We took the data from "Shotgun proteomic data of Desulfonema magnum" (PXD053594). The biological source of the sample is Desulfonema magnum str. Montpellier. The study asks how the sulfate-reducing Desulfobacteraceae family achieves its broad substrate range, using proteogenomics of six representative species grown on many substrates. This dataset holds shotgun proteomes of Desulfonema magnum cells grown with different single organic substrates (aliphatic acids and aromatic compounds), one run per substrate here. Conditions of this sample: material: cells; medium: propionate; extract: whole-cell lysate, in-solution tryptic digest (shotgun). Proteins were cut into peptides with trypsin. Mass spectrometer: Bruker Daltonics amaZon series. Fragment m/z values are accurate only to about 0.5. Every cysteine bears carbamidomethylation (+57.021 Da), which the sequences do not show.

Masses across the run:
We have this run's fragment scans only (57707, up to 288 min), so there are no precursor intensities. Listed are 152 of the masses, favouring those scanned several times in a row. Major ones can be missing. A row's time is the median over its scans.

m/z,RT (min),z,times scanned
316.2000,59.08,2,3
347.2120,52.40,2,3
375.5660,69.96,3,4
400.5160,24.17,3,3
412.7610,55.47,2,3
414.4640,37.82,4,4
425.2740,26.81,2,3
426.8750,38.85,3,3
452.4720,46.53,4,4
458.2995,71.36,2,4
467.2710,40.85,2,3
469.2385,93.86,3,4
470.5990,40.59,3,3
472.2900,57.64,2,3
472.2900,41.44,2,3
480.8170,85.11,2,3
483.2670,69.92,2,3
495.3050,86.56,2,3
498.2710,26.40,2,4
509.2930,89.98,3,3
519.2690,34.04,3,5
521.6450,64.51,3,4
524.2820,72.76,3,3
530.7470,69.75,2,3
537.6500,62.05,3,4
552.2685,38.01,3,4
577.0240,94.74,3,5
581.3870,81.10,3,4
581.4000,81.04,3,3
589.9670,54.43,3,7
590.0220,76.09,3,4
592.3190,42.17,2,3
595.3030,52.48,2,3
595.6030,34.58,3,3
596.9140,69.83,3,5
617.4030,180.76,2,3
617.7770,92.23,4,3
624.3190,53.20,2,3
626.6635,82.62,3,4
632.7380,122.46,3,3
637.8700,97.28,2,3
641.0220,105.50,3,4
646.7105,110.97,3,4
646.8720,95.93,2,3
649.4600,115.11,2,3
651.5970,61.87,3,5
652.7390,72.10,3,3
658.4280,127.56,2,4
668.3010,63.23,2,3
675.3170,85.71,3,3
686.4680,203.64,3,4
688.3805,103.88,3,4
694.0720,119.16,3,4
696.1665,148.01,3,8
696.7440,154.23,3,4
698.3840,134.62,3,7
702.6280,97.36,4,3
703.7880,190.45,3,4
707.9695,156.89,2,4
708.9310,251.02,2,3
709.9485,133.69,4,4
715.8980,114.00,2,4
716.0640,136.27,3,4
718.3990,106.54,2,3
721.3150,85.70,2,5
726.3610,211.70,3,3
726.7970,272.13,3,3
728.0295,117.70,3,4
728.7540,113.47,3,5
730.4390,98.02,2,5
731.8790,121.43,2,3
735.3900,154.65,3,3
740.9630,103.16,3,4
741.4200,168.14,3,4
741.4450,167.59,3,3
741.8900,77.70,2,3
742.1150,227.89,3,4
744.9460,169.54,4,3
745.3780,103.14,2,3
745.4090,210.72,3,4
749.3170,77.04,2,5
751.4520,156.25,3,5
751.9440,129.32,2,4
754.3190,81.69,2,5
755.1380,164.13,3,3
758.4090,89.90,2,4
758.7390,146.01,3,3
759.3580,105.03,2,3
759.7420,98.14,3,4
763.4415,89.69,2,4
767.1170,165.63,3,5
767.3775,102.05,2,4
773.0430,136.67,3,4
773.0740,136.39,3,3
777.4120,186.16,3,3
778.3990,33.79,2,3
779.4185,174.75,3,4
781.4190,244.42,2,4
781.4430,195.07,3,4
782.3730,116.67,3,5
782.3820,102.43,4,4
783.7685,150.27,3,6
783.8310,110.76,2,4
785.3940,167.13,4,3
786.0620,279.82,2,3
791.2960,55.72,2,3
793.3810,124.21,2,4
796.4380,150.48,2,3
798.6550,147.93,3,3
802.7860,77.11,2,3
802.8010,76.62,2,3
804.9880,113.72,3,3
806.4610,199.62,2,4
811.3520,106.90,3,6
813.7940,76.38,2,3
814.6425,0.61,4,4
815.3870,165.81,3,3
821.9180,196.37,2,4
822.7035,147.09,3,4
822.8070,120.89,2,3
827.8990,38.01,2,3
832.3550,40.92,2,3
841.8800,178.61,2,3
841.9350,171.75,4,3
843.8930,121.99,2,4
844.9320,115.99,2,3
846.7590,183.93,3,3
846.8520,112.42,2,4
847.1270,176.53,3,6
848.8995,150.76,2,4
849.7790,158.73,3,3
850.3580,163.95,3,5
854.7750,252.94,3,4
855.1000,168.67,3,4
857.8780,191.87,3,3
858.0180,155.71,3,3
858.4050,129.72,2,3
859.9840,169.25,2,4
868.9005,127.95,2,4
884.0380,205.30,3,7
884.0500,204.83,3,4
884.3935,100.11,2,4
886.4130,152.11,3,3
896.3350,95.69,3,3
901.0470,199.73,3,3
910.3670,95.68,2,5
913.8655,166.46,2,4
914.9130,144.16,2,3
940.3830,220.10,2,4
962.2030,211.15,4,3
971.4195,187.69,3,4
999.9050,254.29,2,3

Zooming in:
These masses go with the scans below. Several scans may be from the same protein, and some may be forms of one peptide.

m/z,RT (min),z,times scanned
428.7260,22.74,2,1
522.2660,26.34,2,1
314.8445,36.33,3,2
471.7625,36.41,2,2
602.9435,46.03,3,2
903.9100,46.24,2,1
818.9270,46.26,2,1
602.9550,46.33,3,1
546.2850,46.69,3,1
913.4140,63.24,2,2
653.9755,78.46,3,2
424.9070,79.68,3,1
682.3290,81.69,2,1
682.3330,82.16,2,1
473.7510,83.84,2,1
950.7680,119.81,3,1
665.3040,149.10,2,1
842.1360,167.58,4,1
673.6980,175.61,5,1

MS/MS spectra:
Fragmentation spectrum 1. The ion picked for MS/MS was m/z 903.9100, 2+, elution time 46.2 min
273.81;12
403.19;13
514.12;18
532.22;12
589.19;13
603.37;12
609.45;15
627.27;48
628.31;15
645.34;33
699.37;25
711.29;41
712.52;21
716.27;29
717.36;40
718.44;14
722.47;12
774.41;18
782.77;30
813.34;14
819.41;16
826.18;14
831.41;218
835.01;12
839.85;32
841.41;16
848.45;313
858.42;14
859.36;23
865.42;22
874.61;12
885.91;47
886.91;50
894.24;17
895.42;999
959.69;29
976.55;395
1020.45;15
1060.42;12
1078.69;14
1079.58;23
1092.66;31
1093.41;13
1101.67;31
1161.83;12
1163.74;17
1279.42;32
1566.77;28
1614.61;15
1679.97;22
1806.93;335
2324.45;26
Peaks accounted for: 711.29 = y6, 848.45 = y7, 976.55 = y8, 782.77 = y13++, 839.85 = y14++, 403.19 = b3, 532.22 = b4, 645.34 = b5, 716.27 = b6, 831.41 = b7, 627.27 = b5-H2O, 699.37 = b6-NH3, 813.34 = b7-H2O, 1079.58 = b9-NH3, 628.31 = b5-H2O isotope
Interpretation: EICEIADKHCGGYVR (confidence 0.99)
Source protein: Sulfite reductase, dissimilatory-type, subunit beta (dsrB, A0A975GSN7)

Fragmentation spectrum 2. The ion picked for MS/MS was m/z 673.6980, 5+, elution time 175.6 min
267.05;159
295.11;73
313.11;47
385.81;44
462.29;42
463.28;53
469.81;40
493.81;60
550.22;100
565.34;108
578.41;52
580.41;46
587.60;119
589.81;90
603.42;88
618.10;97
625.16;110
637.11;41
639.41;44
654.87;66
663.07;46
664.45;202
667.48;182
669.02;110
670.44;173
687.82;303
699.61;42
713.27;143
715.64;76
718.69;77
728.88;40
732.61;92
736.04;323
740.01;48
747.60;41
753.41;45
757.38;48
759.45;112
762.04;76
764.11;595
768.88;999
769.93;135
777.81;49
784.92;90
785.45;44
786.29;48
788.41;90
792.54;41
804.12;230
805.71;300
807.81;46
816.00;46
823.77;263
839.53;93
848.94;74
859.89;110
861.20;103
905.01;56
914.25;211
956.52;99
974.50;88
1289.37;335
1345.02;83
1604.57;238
Peaks accounted for: 462.29 = y3, 625.16 = y4, 313.11 = y4++, 788.41 = y5, 956.52 = y7, 687.82 = y10++, 1604.57 = y12, 736.04 = y17+++, 861.20 = y20+++, 295.11 = b2, 699.61 = b11++, 550.22 = b13+++, 587.60 = b14+++, 664.45 = b16+++, 1289.37 = b21++, 914.25 = b22+++, 637.11 = b5-H2O, 267.05 = a2, 859.89 = y13++ or b21+++, 670.44 = parent-H2O^5
Interpretation: FFEACELDFTHHLIDDFRDPAYYTWR (confidence 0.95)
Source protein: Sulfite reductase, dissimilatory-type, subunit beta (dsrB, A0A975GSN7)

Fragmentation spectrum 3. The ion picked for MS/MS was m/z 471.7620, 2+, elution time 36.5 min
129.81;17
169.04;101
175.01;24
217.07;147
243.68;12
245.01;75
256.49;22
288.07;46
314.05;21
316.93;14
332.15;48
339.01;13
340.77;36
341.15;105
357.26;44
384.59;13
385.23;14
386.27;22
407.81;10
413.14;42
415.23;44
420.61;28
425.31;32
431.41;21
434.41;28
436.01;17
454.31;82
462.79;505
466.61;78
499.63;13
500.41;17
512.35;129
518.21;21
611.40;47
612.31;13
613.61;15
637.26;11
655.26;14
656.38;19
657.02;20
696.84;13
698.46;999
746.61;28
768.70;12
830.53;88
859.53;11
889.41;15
Peaks accounted for: 175.01 = y1, 425.31 = y3, 512.35 = y4, 611.40 = y5, 698.46 = y6, 415.23 = y7++, 332.15 = b3, 431.41 = b4, 518.21 = b5, 340.77 = y6-H2O++, 314.05 = b3-H2O, 413.14 = b4-H2O, 217.07 = a2, 462.79 = parent-H2O++, 612.31 = y5 isotope
Interpretation: LMSVSHIR (confidence 0.99)
Source protein: Sulfite reductase, dissimilatory-type, subunit beta (dsrB, A0A975GSN7)

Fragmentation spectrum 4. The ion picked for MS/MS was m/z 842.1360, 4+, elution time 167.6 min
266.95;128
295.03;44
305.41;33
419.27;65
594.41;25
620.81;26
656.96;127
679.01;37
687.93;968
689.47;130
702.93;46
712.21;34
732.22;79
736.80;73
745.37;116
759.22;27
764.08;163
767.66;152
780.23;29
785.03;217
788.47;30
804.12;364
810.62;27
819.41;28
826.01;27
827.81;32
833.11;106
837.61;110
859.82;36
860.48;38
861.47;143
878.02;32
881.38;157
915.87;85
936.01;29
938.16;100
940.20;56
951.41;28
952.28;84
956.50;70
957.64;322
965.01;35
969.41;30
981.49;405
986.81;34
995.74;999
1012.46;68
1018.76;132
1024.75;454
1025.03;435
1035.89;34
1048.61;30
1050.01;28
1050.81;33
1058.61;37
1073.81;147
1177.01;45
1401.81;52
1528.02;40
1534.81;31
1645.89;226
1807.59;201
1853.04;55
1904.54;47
Peaks accounted for: 788.47 = y5, 956.50 = y7, 687.93 = y10++, 745.37 = y11++, 915.87 = y14++, 656.96 = y15+++, 1177.01 = y18++, 785.03 = y18+++, 861.47 = y20+++, 957.64 = y22+++, 981.49 = y23+++, 295.03 = b2, 1012.46 = b8, 1534.81 = b12, 767.66 = b12++, 881.38 = b14++, 995.74 = b16++, 804.12 = b19+++, 266.95 = a2, 837.61 = parent-H2O++++
Interpretation: FFEACELDFTHHLIDDFRDPAYYTWR with an M+1 precursor (confidence 0.99)
Source protein: Sulfite reductase, dissimilatory-type, subunit beta (dsrB, A0A975GSN7)

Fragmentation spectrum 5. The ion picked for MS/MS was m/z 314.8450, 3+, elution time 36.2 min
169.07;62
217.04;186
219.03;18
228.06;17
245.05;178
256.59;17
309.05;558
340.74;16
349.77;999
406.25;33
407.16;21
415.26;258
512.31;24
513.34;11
Peaks accounted for: 512.31 = y4, 349.77 = y6++, 415.26 = y7++, 245.05 = b2, 406.25 = y7-H2O++, 217.04 = a2, 309.05 = parent-H2O+++, 513.34 = y4 isotope
Interpretation: LMSVSHIR (confidence 0.90)
Source protein: Sulfite reductase, dissimilatory-type, subunit beta (dsrB, A0A975GSN7)

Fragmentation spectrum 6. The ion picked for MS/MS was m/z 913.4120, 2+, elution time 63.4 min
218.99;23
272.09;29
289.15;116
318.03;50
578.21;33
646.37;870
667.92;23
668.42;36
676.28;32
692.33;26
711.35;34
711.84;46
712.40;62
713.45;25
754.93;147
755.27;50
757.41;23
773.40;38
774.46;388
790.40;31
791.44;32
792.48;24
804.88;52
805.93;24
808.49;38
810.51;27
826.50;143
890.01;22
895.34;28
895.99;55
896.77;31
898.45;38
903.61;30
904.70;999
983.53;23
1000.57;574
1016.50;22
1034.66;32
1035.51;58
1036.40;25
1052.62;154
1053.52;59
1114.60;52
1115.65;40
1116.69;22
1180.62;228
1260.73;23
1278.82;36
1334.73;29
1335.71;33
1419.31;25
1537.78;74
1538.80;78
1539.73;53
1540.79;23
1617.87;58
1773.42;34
Peaks accounted for: 289.15 = y2, 646.37 = y5, 774.46 = y6, 903.61 = y7, 1000.57 = y8, 1114.60 = y9, 1334.73 = y11, 667.92 = y11++, 711.35 = y12++, 754.93 = y13++, 712.40 = b7, 826.50 = b8, 1052.62 = b10, 1180.62 = b11, 1537.78 = b14, 757.41 = y6-NH3, 983.53 = y8-NH3, 808.49 = b8-H2O, 1034.66 = b10-H2O, 1035.51 = b10-NH3, 904.70 = parent-H2O++, 713.45 = b7 isotope, 1036.40 = b10-NH3 isotope, 1053.52 = b10 isotope, 1115.65 = y9 isotope, 1538.80 = b14 isotope
Interpretation: AFVSSGYNPEKPMENR (confidence 0.99)
Source protein: Sulfite reductase, dissimilatory-type, subunit beta (dsrB, A0A975GSN7)

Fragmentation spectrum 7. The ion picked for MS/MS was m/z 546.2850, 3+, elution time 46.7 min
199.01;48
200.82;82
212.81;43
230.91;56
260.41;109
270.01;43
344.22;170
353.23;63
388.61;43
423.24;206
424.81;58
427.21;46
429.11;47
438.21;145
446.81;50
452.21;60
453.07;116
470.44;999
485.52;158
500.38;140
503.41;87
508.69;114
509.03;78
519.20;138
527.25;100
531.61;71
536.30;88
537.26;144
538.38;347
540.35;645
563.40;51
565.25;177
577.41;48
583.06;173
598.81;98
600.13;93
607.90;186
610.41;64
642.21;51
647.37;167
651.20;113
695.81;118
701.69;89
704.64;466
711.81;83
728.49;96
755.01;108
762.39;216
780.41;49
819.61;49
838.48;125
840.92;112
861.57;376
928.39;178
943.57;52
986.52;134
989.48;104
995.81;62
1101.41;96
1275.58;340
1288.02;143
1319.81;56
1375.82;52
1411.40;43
Peaks accounted for: 423.24 = y3, 538.38 = y4, 270.01 = y4++, 651.20 = y5, 780.41 = y6, 519.20 = y8++, 647.37 = y10++, 704.64 = y11++, 470.44 = y11+++, 508.69 = y12+++, 344.22 = b3, 728.49 = b6, 986.52 = b8, 607.90 = b10++, 598.81 = b10-H2O++, 762.39 = y12++ or y6-H2O, 540.35 = parent-H2O+++
Interpretation: LDDQKKEEIDFTR (confidence 0.99)
Source protein: ATP synthase epsilon chain (atpC, A0A975BWT5)

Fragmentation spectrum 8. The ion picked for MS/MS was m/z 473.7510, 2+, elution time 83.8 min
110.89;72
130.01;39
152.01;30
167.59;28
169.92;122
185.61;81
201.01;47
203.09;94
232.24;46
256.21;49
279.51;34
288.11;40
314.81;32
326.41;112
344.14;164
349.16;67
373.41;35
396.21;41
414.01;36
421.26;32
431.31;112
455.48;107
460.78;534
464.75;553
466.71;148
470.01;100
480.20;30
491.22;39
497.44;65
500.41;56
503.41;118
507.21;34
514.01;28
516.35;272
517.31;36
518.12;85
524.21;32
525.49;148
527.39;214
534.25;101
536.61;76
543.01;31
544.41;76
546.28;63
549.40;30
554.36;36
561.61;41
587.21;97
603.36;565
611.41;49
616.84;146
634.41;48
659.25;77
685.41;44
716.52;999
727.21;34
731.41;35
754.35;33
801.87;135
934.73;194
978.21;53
Peaks accounted for: 288.11 = y2, 516.35 = y4, 603.36 = y5, 716.52 = y6, 344.14 = b3, 431.31 = b4, 546.28 = b5, 659.25 = b6, 754.35 = b7-H2O, 203.09 = a2, 464.75 = parent-H2O++, 517.31 = y4 isotope
Interpretation: TELSDIIR (confidence 0.90)
Source protein: DUF1566 (dnm_003280, A0A975BEP1)

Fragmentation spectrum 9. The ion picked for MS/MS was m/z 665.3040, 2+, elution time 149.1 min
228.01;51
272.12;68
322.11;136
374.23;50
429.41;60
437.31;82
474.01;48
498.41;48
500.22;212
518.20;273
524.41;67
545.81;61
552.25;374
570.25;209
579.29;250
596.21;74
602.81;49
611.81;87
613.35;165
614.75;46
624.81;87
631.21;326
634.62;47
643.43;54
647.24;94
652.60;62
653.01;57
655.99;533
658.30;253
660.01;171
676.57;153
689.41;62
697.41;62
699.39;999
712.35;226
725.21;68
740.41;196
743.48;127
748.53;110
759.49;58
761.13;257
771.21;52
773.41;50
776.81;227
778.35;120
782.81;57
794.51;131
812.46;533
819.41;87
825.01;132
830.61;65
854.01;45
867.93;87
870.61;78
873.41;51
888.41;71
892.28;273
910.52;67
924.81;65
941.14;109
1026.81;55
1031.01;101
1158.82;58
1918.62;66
Peaks accounted for: 322.11 = y2, 437.31 = y3, 552.25 = y4, 699.39 = y5, 812.46 = y6, 579.29 = y9++, 518.20 = b5, 631.21 = b6, 778.35 = b7, 570.25 = y9-H2O++, 500.22 = b5-H2O, 613.35 = b6-H2O, 655.99 = parent-H2O++
Interpretation: ATMDVLFDDFR (confidence 0.99)
Source protein: Sulfite reductase, dissimilatory-type, subunit beta (dsrB, A0A975GSN7)

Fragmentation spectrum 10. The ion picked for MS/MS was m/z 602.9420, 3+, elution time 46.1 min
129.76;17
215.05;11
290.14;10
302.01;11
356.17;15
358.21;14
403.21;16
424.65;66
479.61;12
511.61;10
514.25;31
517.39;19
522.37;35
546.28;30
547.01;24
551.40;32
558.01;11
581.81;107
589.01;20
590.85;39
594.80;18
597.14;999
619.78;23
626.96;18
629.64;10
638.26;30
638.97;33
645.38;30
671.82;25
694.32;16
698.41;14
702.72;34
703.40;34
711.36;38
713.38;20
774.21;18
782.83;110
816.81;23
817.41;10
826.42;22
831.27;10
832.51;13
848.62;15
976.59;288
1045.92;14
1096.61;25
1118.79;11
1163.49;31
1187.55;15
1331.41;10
The same neutral mass as scan 1, in a different charge state and at about the same time. Recurring here: that scan's b5, y6, y8 and y13++.
Peaks accounted for: 551.40 = y5, 711.36 = y6, 424.65 = y7++, 976.59 = y8, 546.28 = y9++, 581.81 = y10++, 638.26 = y11++, 782.83 = y13++, 522.37 = y13+++, 645.38 = b5, 1096.61 = b9, 816.81 = b14++, 514.25 = b4-H2O, 619.78 = b10-H2O++, 597.14 = parent-H2O+++
Interpretation: EICEIADKHCGGYVR (confidence 0.99)
Source protein: Sulfite reductase, dissimilatory-type, subunit beta (dsrB, A0A975GSN7)

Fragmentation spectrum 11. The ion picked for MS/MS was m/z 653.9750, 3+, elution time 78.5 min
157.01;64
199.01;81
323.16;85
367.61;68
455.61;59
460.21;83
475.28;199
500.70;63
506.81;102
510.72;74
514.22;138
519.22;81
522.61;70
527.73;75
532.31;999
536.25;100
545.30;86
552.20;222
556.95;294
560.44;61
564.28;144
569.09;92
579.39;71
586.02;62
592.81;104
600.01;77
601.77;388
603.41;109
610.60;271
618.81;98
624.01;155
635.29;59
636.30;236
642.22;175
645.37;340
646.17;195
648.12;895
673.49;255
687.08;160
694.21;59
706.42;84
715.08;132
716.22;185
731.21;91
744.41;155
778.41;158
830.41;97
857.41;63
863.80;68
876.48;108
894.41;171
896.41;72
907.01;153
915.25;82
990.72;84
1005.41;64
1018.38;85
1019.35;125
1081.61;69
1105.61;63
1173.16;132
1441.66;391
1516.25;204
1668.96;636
Peaks accounted for: 475.28 = y3, 532.31 = y4, 645.37 = y5, 323.16 = y5++, 1441.66 = y12, 1668.96 = y15, 915.25 = y16++, 610.60 = y16+++, 519.22 = b5, 1018.38 = b9, 601.77 = b11++, 715.08 = b13++, 500.70 = b9-H2O++, 592.81 = b11-H2O++, 514.22 = y4-H2O or y13+++, 564.28 = y10-NH3++ or y10-H2O++, 648.12 = parent-H2O+++
Interpretation: MCGAVHCSDIAILGYHR (confidence 0.98)
Source protein: Sulfite reductase, dissimilatory-type, subunit beta (dsrB, A0A975GSN7)

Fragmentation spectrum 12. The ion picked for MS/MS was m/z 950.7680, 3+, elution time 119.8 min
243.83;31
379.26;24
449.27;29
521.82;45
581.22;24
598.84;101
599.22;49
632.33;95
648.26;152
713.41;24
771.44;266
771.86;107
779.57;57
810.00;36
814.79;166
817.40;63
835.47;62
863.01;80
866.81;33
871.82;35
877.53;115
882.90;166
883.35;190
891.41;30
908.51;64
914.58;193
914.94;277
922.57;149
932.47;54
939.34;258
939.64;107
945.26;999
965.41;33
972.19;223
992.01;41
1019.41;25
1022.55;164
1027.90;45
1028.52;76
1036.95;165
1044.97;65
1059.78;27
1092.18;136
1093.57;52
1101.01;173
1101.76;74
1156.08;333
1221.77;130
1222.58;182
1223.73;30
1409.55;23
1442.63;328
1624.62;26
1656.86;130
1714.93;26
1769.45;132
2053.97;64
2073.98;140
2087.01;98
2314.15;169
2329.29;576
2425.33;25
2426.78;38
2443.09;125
Peaks accounted for: 379.26 = y3, 835.47 = y8, 922.57 = y9, 1059.78 = y10, 598.84 = y11++, 1442.63 = y13, 771.44 = y14++, 1656.86 = y15, 914.94 = y17++, 972.19 = y18++, 1036.95 = y19++, 2329.29 = y21, 1221.77 = y22++, 814.79 = y22+++, 882.90 = y24+++, 779.57 = b7, 908.51 = b8, 2087.01 = b19, 2314.15 = b21, 449.27 = y4-NH3, 2053.97 = y19-H2O, 1156.08 = y21-H2O++, 891.41 = b8-NH3, 648.26 = y12++ or y18+++, 945.26 = parent-H2O+++
Interpretation: GFGFIEQEDGNDVFVHHSAINASGFR (confidence 0.99)
Source protein: Major cold shock protein (cspA4, A0A975GVI8)

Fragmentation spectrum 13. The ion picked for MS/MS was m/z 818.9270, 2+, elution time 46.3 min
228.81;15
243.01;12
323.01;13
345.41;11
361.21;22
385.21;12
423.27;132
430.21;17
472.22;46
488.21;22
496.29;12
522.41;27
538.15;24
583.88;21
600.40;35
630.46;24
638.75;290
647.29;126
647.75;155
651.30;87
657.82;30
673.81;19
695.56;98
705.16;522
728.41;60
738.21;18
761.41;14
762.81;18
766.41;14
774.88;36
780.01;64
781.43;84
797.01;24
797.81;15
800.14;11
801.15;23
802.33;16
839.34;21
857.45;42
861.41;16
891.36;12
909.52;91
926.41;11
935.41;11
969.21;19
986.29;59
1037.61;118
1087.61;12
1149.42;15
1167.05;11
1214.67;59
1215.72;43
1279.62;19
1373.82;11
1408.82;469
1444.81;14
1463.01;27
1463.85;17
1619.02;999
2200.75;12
The same neutral mass as scan 7, at another charge and at about the same time. The peaks in common include that scan's b6, b8, y3, y4, y5 and y10++.
Peaks accounted for: 423.27 = y3, 538.15 = y4, 651.30 = y5, 909.52 = y7, 1037.61 = y8, 647.75 = y10++, 1408.82 = y11, 705.16 = y11++, 472.22 = b4, 600.40 = b5, 728.41 = b6, 857.45 = b7, 986.29 = b8, 1214.67 = b10, 1463.01 = b12, 839.34 = b7-H2O, 638.75 = y10-H2O++ or y10-NH3++, 1215.72 = b10 isotope, 1463.85 = b12 isotope
Interpretation: LDDQKKEEIDFTR (confidence 0.99)
Source protein: ATP synthase epsilon chain (atpC, A0A975BWT5)

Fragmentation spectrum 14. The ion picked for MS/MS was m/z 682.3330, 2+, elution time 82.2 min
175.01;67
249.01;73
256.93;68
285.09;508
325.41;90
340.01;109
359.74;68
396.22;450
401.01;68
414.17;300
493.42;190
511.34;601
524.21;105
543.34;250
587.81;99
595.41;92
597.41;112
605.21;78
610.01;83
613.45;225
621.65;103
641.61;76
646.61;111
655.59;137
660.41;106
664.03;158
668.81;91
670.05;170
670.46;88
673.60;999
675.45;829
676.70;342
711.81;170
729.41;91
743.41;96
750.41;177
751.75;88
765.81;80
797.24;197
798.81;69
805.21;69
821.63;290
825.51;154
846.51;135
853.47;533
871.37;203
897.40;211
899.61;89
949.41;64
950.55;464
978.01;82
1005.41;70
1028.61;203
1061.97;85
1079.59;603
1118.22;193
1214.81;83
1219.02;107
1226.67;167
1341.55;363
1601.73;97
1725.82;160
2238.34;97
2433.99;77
Peaks accounted for: 511.34 = y5, 821.63 = y7, 950.55 = y8, 1079.59 = y9, 1226.67 = y10, 285.09 = b2, 543.34 = b4, 853.47 = b6, 524.21 = b8++, 493.42 = y5-H2O, 396.22 = b3-H2O or y4-H2O, 414.17 = b3 or y4, 673.60 = parent-H2O++
Interpretation: HFEEFYPPAVK (confidence 0.99)
Source protein: Sulfite reductase, dissimilatory-type, subunit beta (dsrB, A0A975GSN7)

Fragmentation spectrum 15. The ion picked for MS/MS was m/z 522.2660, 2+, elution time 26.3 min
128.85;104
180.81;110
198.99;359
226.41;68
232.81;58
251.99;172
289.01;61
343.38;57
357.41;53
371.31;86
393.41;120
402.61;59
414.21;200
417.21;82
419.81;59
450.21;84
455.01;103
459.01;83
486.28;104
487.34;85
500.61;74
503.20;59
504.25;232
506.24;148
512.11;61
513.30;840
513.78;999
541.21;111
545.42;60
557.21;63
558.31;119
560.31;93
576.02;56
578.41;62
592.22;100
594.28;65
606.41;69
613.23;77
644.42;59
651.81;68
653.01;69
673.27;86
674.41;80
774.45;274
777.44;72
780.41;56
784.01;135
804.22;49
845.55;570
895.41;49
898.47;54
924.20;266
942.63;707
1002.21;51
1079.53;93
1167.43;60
Peaks accounted for: 558.31 = y6, 673.27 = y7, 774.45 = y8, 845.55 = y9, 942.63 = y10, 198.99 = b2, 371.31 = b4, 486.28 = b5, 557.21 = b6, 644.42 = b7, 541.21 = y6-NH3, 251.99 = b3-H2O, 780.41 = b9-H2O, 513.30 = parent-H2O++
Interpretation: TPATDASGPVK (confidence 0.99)
Source protein: Sulfite reductase, dissimilatory-type, subunit beta (dsrB, A0A975GSN7)

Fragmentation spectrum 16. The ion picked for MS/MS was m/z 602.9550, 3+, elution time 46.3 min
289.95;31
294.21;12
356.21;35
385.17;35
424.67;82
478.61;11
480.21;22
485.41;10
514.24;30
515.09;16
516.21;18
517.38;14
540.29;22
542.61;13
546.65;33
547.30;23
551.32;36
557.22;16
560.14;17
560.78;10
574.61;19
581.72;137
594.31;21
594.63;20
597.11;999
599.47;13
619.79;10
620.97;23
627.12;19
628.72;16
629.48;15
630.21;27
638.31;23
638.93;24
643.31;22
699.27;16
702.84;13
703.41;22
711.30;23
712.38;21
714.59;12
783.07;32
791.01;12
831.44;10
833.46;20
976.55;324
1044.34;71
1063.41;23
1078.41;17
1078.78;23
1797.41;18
Same neutral mass as scan 1, at another charge and at about the same time. Shared peaks include scan 1's y6, y8 and y13++.
Peaks accounted for: 551.32 = y5, 711.30 = y6, 356.21 = y6++, 424.67 = y7++, 976.55 = y8, 546.65 = y9++, 581.72 = y10++, 638.31 = y11++, 783.07 = y13++, 385.17 = b3-H2O, 514.24 = b4-H2O, 597.11 = parent-H2O+++
Interpretation: EICEIADKHCGGYVR (confidence 0.99)
Source protein: Sulfite reductase, dissimilatory-type, subunit beta (dsrB, A0A975GSN7)

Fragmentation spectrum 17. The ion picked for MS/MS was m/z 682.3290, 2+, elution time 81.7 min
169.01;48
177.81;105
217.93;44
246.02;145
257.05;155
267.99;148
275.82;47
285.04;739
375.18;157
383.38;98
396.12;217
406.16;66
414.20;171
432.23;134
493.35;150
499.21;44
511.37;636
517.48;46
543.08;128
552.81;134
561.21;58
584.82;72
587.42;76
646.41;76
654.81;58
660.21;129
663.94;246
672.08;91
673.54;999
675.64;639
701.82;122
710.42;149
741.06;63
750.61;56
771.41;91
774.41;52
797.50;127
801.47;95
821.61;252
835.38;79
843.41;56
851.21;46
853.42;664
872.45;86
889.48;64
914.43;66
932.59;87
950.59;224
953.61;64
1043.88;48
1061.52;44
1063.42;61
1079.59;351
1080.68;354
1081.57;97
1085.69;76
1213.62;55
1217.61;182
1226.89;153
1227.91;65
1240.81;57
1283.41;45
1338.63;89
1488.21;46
Same precursor as scan 14 and at about the same time. Recurring here: that scan's b2, b4, b6, y5, y7, y9 and y10.
Peaks accounted for: 246.02 = y2, 511.37 = y5, 821.61 = y7, 1079.59 = y9, 1226.89 = y10, 285.04 = b2, 543.08 = b4, 853.42 = b6, 1217.61 = b10, 493.35 = y5-H2O, 1061.52 = y9-H2O, 396.12 = b3-H2O, 835.38 = b6-H2O, 257.05 = a2, 414.20 = b3 or y4, 932.59 = y8-H2O or b7-H2O, 950.59 = y8 or b7, 673.54 = parent-H2O++, 1227.91 = y10 isotope
Interpretation: HFEEFYPPAVK (confidence 0.99)
Source protein: Sulfite reductase, dissimilatory-type, subunit beta (dsrB, A0A975GSN7)

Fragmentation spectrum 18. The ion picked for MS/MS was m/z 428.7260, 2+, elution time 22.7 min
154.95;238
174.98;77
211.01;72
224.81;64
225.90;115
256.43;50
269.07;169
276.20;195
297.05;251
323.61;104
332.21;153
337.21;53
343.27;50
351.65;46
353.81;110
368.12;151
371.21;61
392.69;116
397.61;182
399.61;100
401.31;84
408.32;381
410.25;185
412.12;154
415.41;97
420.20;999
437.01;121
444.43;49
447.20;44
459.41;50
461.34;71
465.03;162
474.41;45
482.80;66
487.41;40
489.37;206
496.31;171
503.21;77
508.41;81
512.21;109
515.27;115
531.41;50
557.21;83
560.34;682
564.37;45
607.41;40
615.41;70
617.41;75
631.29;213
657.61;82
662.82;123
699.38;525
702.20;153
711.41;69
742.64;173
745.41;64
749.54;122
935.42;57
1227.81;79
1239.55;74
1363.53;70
Peaks accounted for: 174.98 = y1, 276.20 = y2, 489.37 = y4, 560.34 = y5, 631.29 = y6, 702.20 = y7, 351.65 = y7++, 154.95 = b2, 225.90 = b3, 297.05 = b4, 368.12 = b5, 465.03 = b6-NH3, 564.37 = b7-NH3, 269.07 = a4
Interpretation: GPAAANVTR (confidence 0.99)
Source protein: Major cold shock protein (cspA4, A0A975GVI8)

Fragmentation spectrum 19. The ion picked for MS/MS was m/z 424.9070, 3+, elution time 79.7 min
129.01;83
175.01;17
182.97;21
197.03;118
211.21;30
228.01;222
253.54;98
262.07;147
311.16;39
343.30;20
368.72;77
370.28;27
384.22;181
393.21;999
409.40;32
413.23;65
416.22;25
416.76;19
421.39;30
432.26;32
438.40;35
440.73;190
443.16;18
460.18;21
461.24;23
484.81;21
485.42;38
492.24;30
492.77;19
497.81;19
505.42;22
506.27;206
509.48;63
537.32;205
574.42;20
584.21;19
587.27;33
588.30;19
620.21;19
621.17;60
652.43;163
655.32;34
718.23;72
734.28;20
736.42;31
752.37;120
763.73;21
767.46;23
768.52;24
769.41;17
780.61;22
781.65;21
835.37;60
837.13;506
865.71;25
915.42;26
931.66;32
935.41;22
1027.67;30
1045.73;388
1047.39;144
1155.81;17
Peaks accounted for: 262.07 = y2, 393.21 = y3, 197.03 = y3++, 506.27 = y4, 253.54 = y4++, 621.17 = y5, 311.16 = y5++, 736.42 = y6, 368.72 = y6++, 835.37 = y7, 1045.73 = y9, 587.27 = y10++, 228.01 = b2, 438.40 = b4, 537.32 = b5, 652.43 = b6, 767.46 = b7, 384.22 = b7++, 440.73 = b8++
Interpretation: VKPLVDDLMSR (confidence 0.99)
Source protein: Sulfite reductase, dissimilatory-type, subunit beta (dsrB, A0A975GSN7)

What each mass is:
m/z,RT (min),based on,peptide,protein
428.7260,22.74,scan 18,GPAAANVTR,cspA4
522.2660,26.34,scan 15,TPATDASGPVK,dsrB
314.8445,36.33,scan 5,LMSVSHIR,dsrB
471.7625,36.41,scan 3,LMSVSHIR,dsrB
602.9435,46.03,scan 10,EICEIADKHCGGYVR,dsrB
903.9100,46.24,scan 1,EICEIADKHCGGYVR,dsrB
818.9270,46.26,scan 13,LDDQKKEEIDFTR,atpC
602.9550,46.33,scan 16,EICEIADKHCGGYVR,dsrB
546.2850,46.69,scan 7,LDDQKKEEIDFTR,atpC
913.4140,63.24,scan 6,AFVSSGYNPEKPMENR,dsrB
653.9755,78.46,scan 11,MCGAVHCSDIAILGYHR,dsrB
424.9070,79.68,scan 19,VKPLVDDLMSR,dsrB
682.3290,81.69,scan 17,HFEEFYPPAVK,dsrB
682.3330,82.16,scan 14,HFEEFYPPAVK,dsrB
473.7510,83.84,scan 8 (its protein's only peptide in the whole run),TELSDIIR,DUF1566 (A0A975BEP1) (rests on one peptide)
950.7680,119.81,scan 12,GFGFIEQEDGNDVFVHHSAINASGFR,cspA4
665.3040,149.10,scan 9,ATMDVLFDDFR,dsrB
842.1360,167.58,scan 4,FFEACELDFTHHLIDDFRDPAYYTWR with an M+1 precursor,dsrB
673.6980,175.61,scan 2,FFEACELDFTHHLIDDFRDPAYYTWR,dsrB

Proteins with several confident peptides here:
- Scans 1, 2, 3, 4, 5, 6, 9, 10, 11, 14, 15, 16, 17 and 19: 9 peptides of Sulfite reductase, dissimilatory-type, subunit beta (dsrB, A0A975GSN7). These scans cover residues 2-17, 25-35, 72-94, 111-121, 153-174, 192-208 and 350-375 of its 382 residues.
- Scans 12 and 18: 2 peptides of Major cold shock protein (cspA4, A0A975GVI8). These scans cover residues 14-39 and 57-65 of its 66 residues.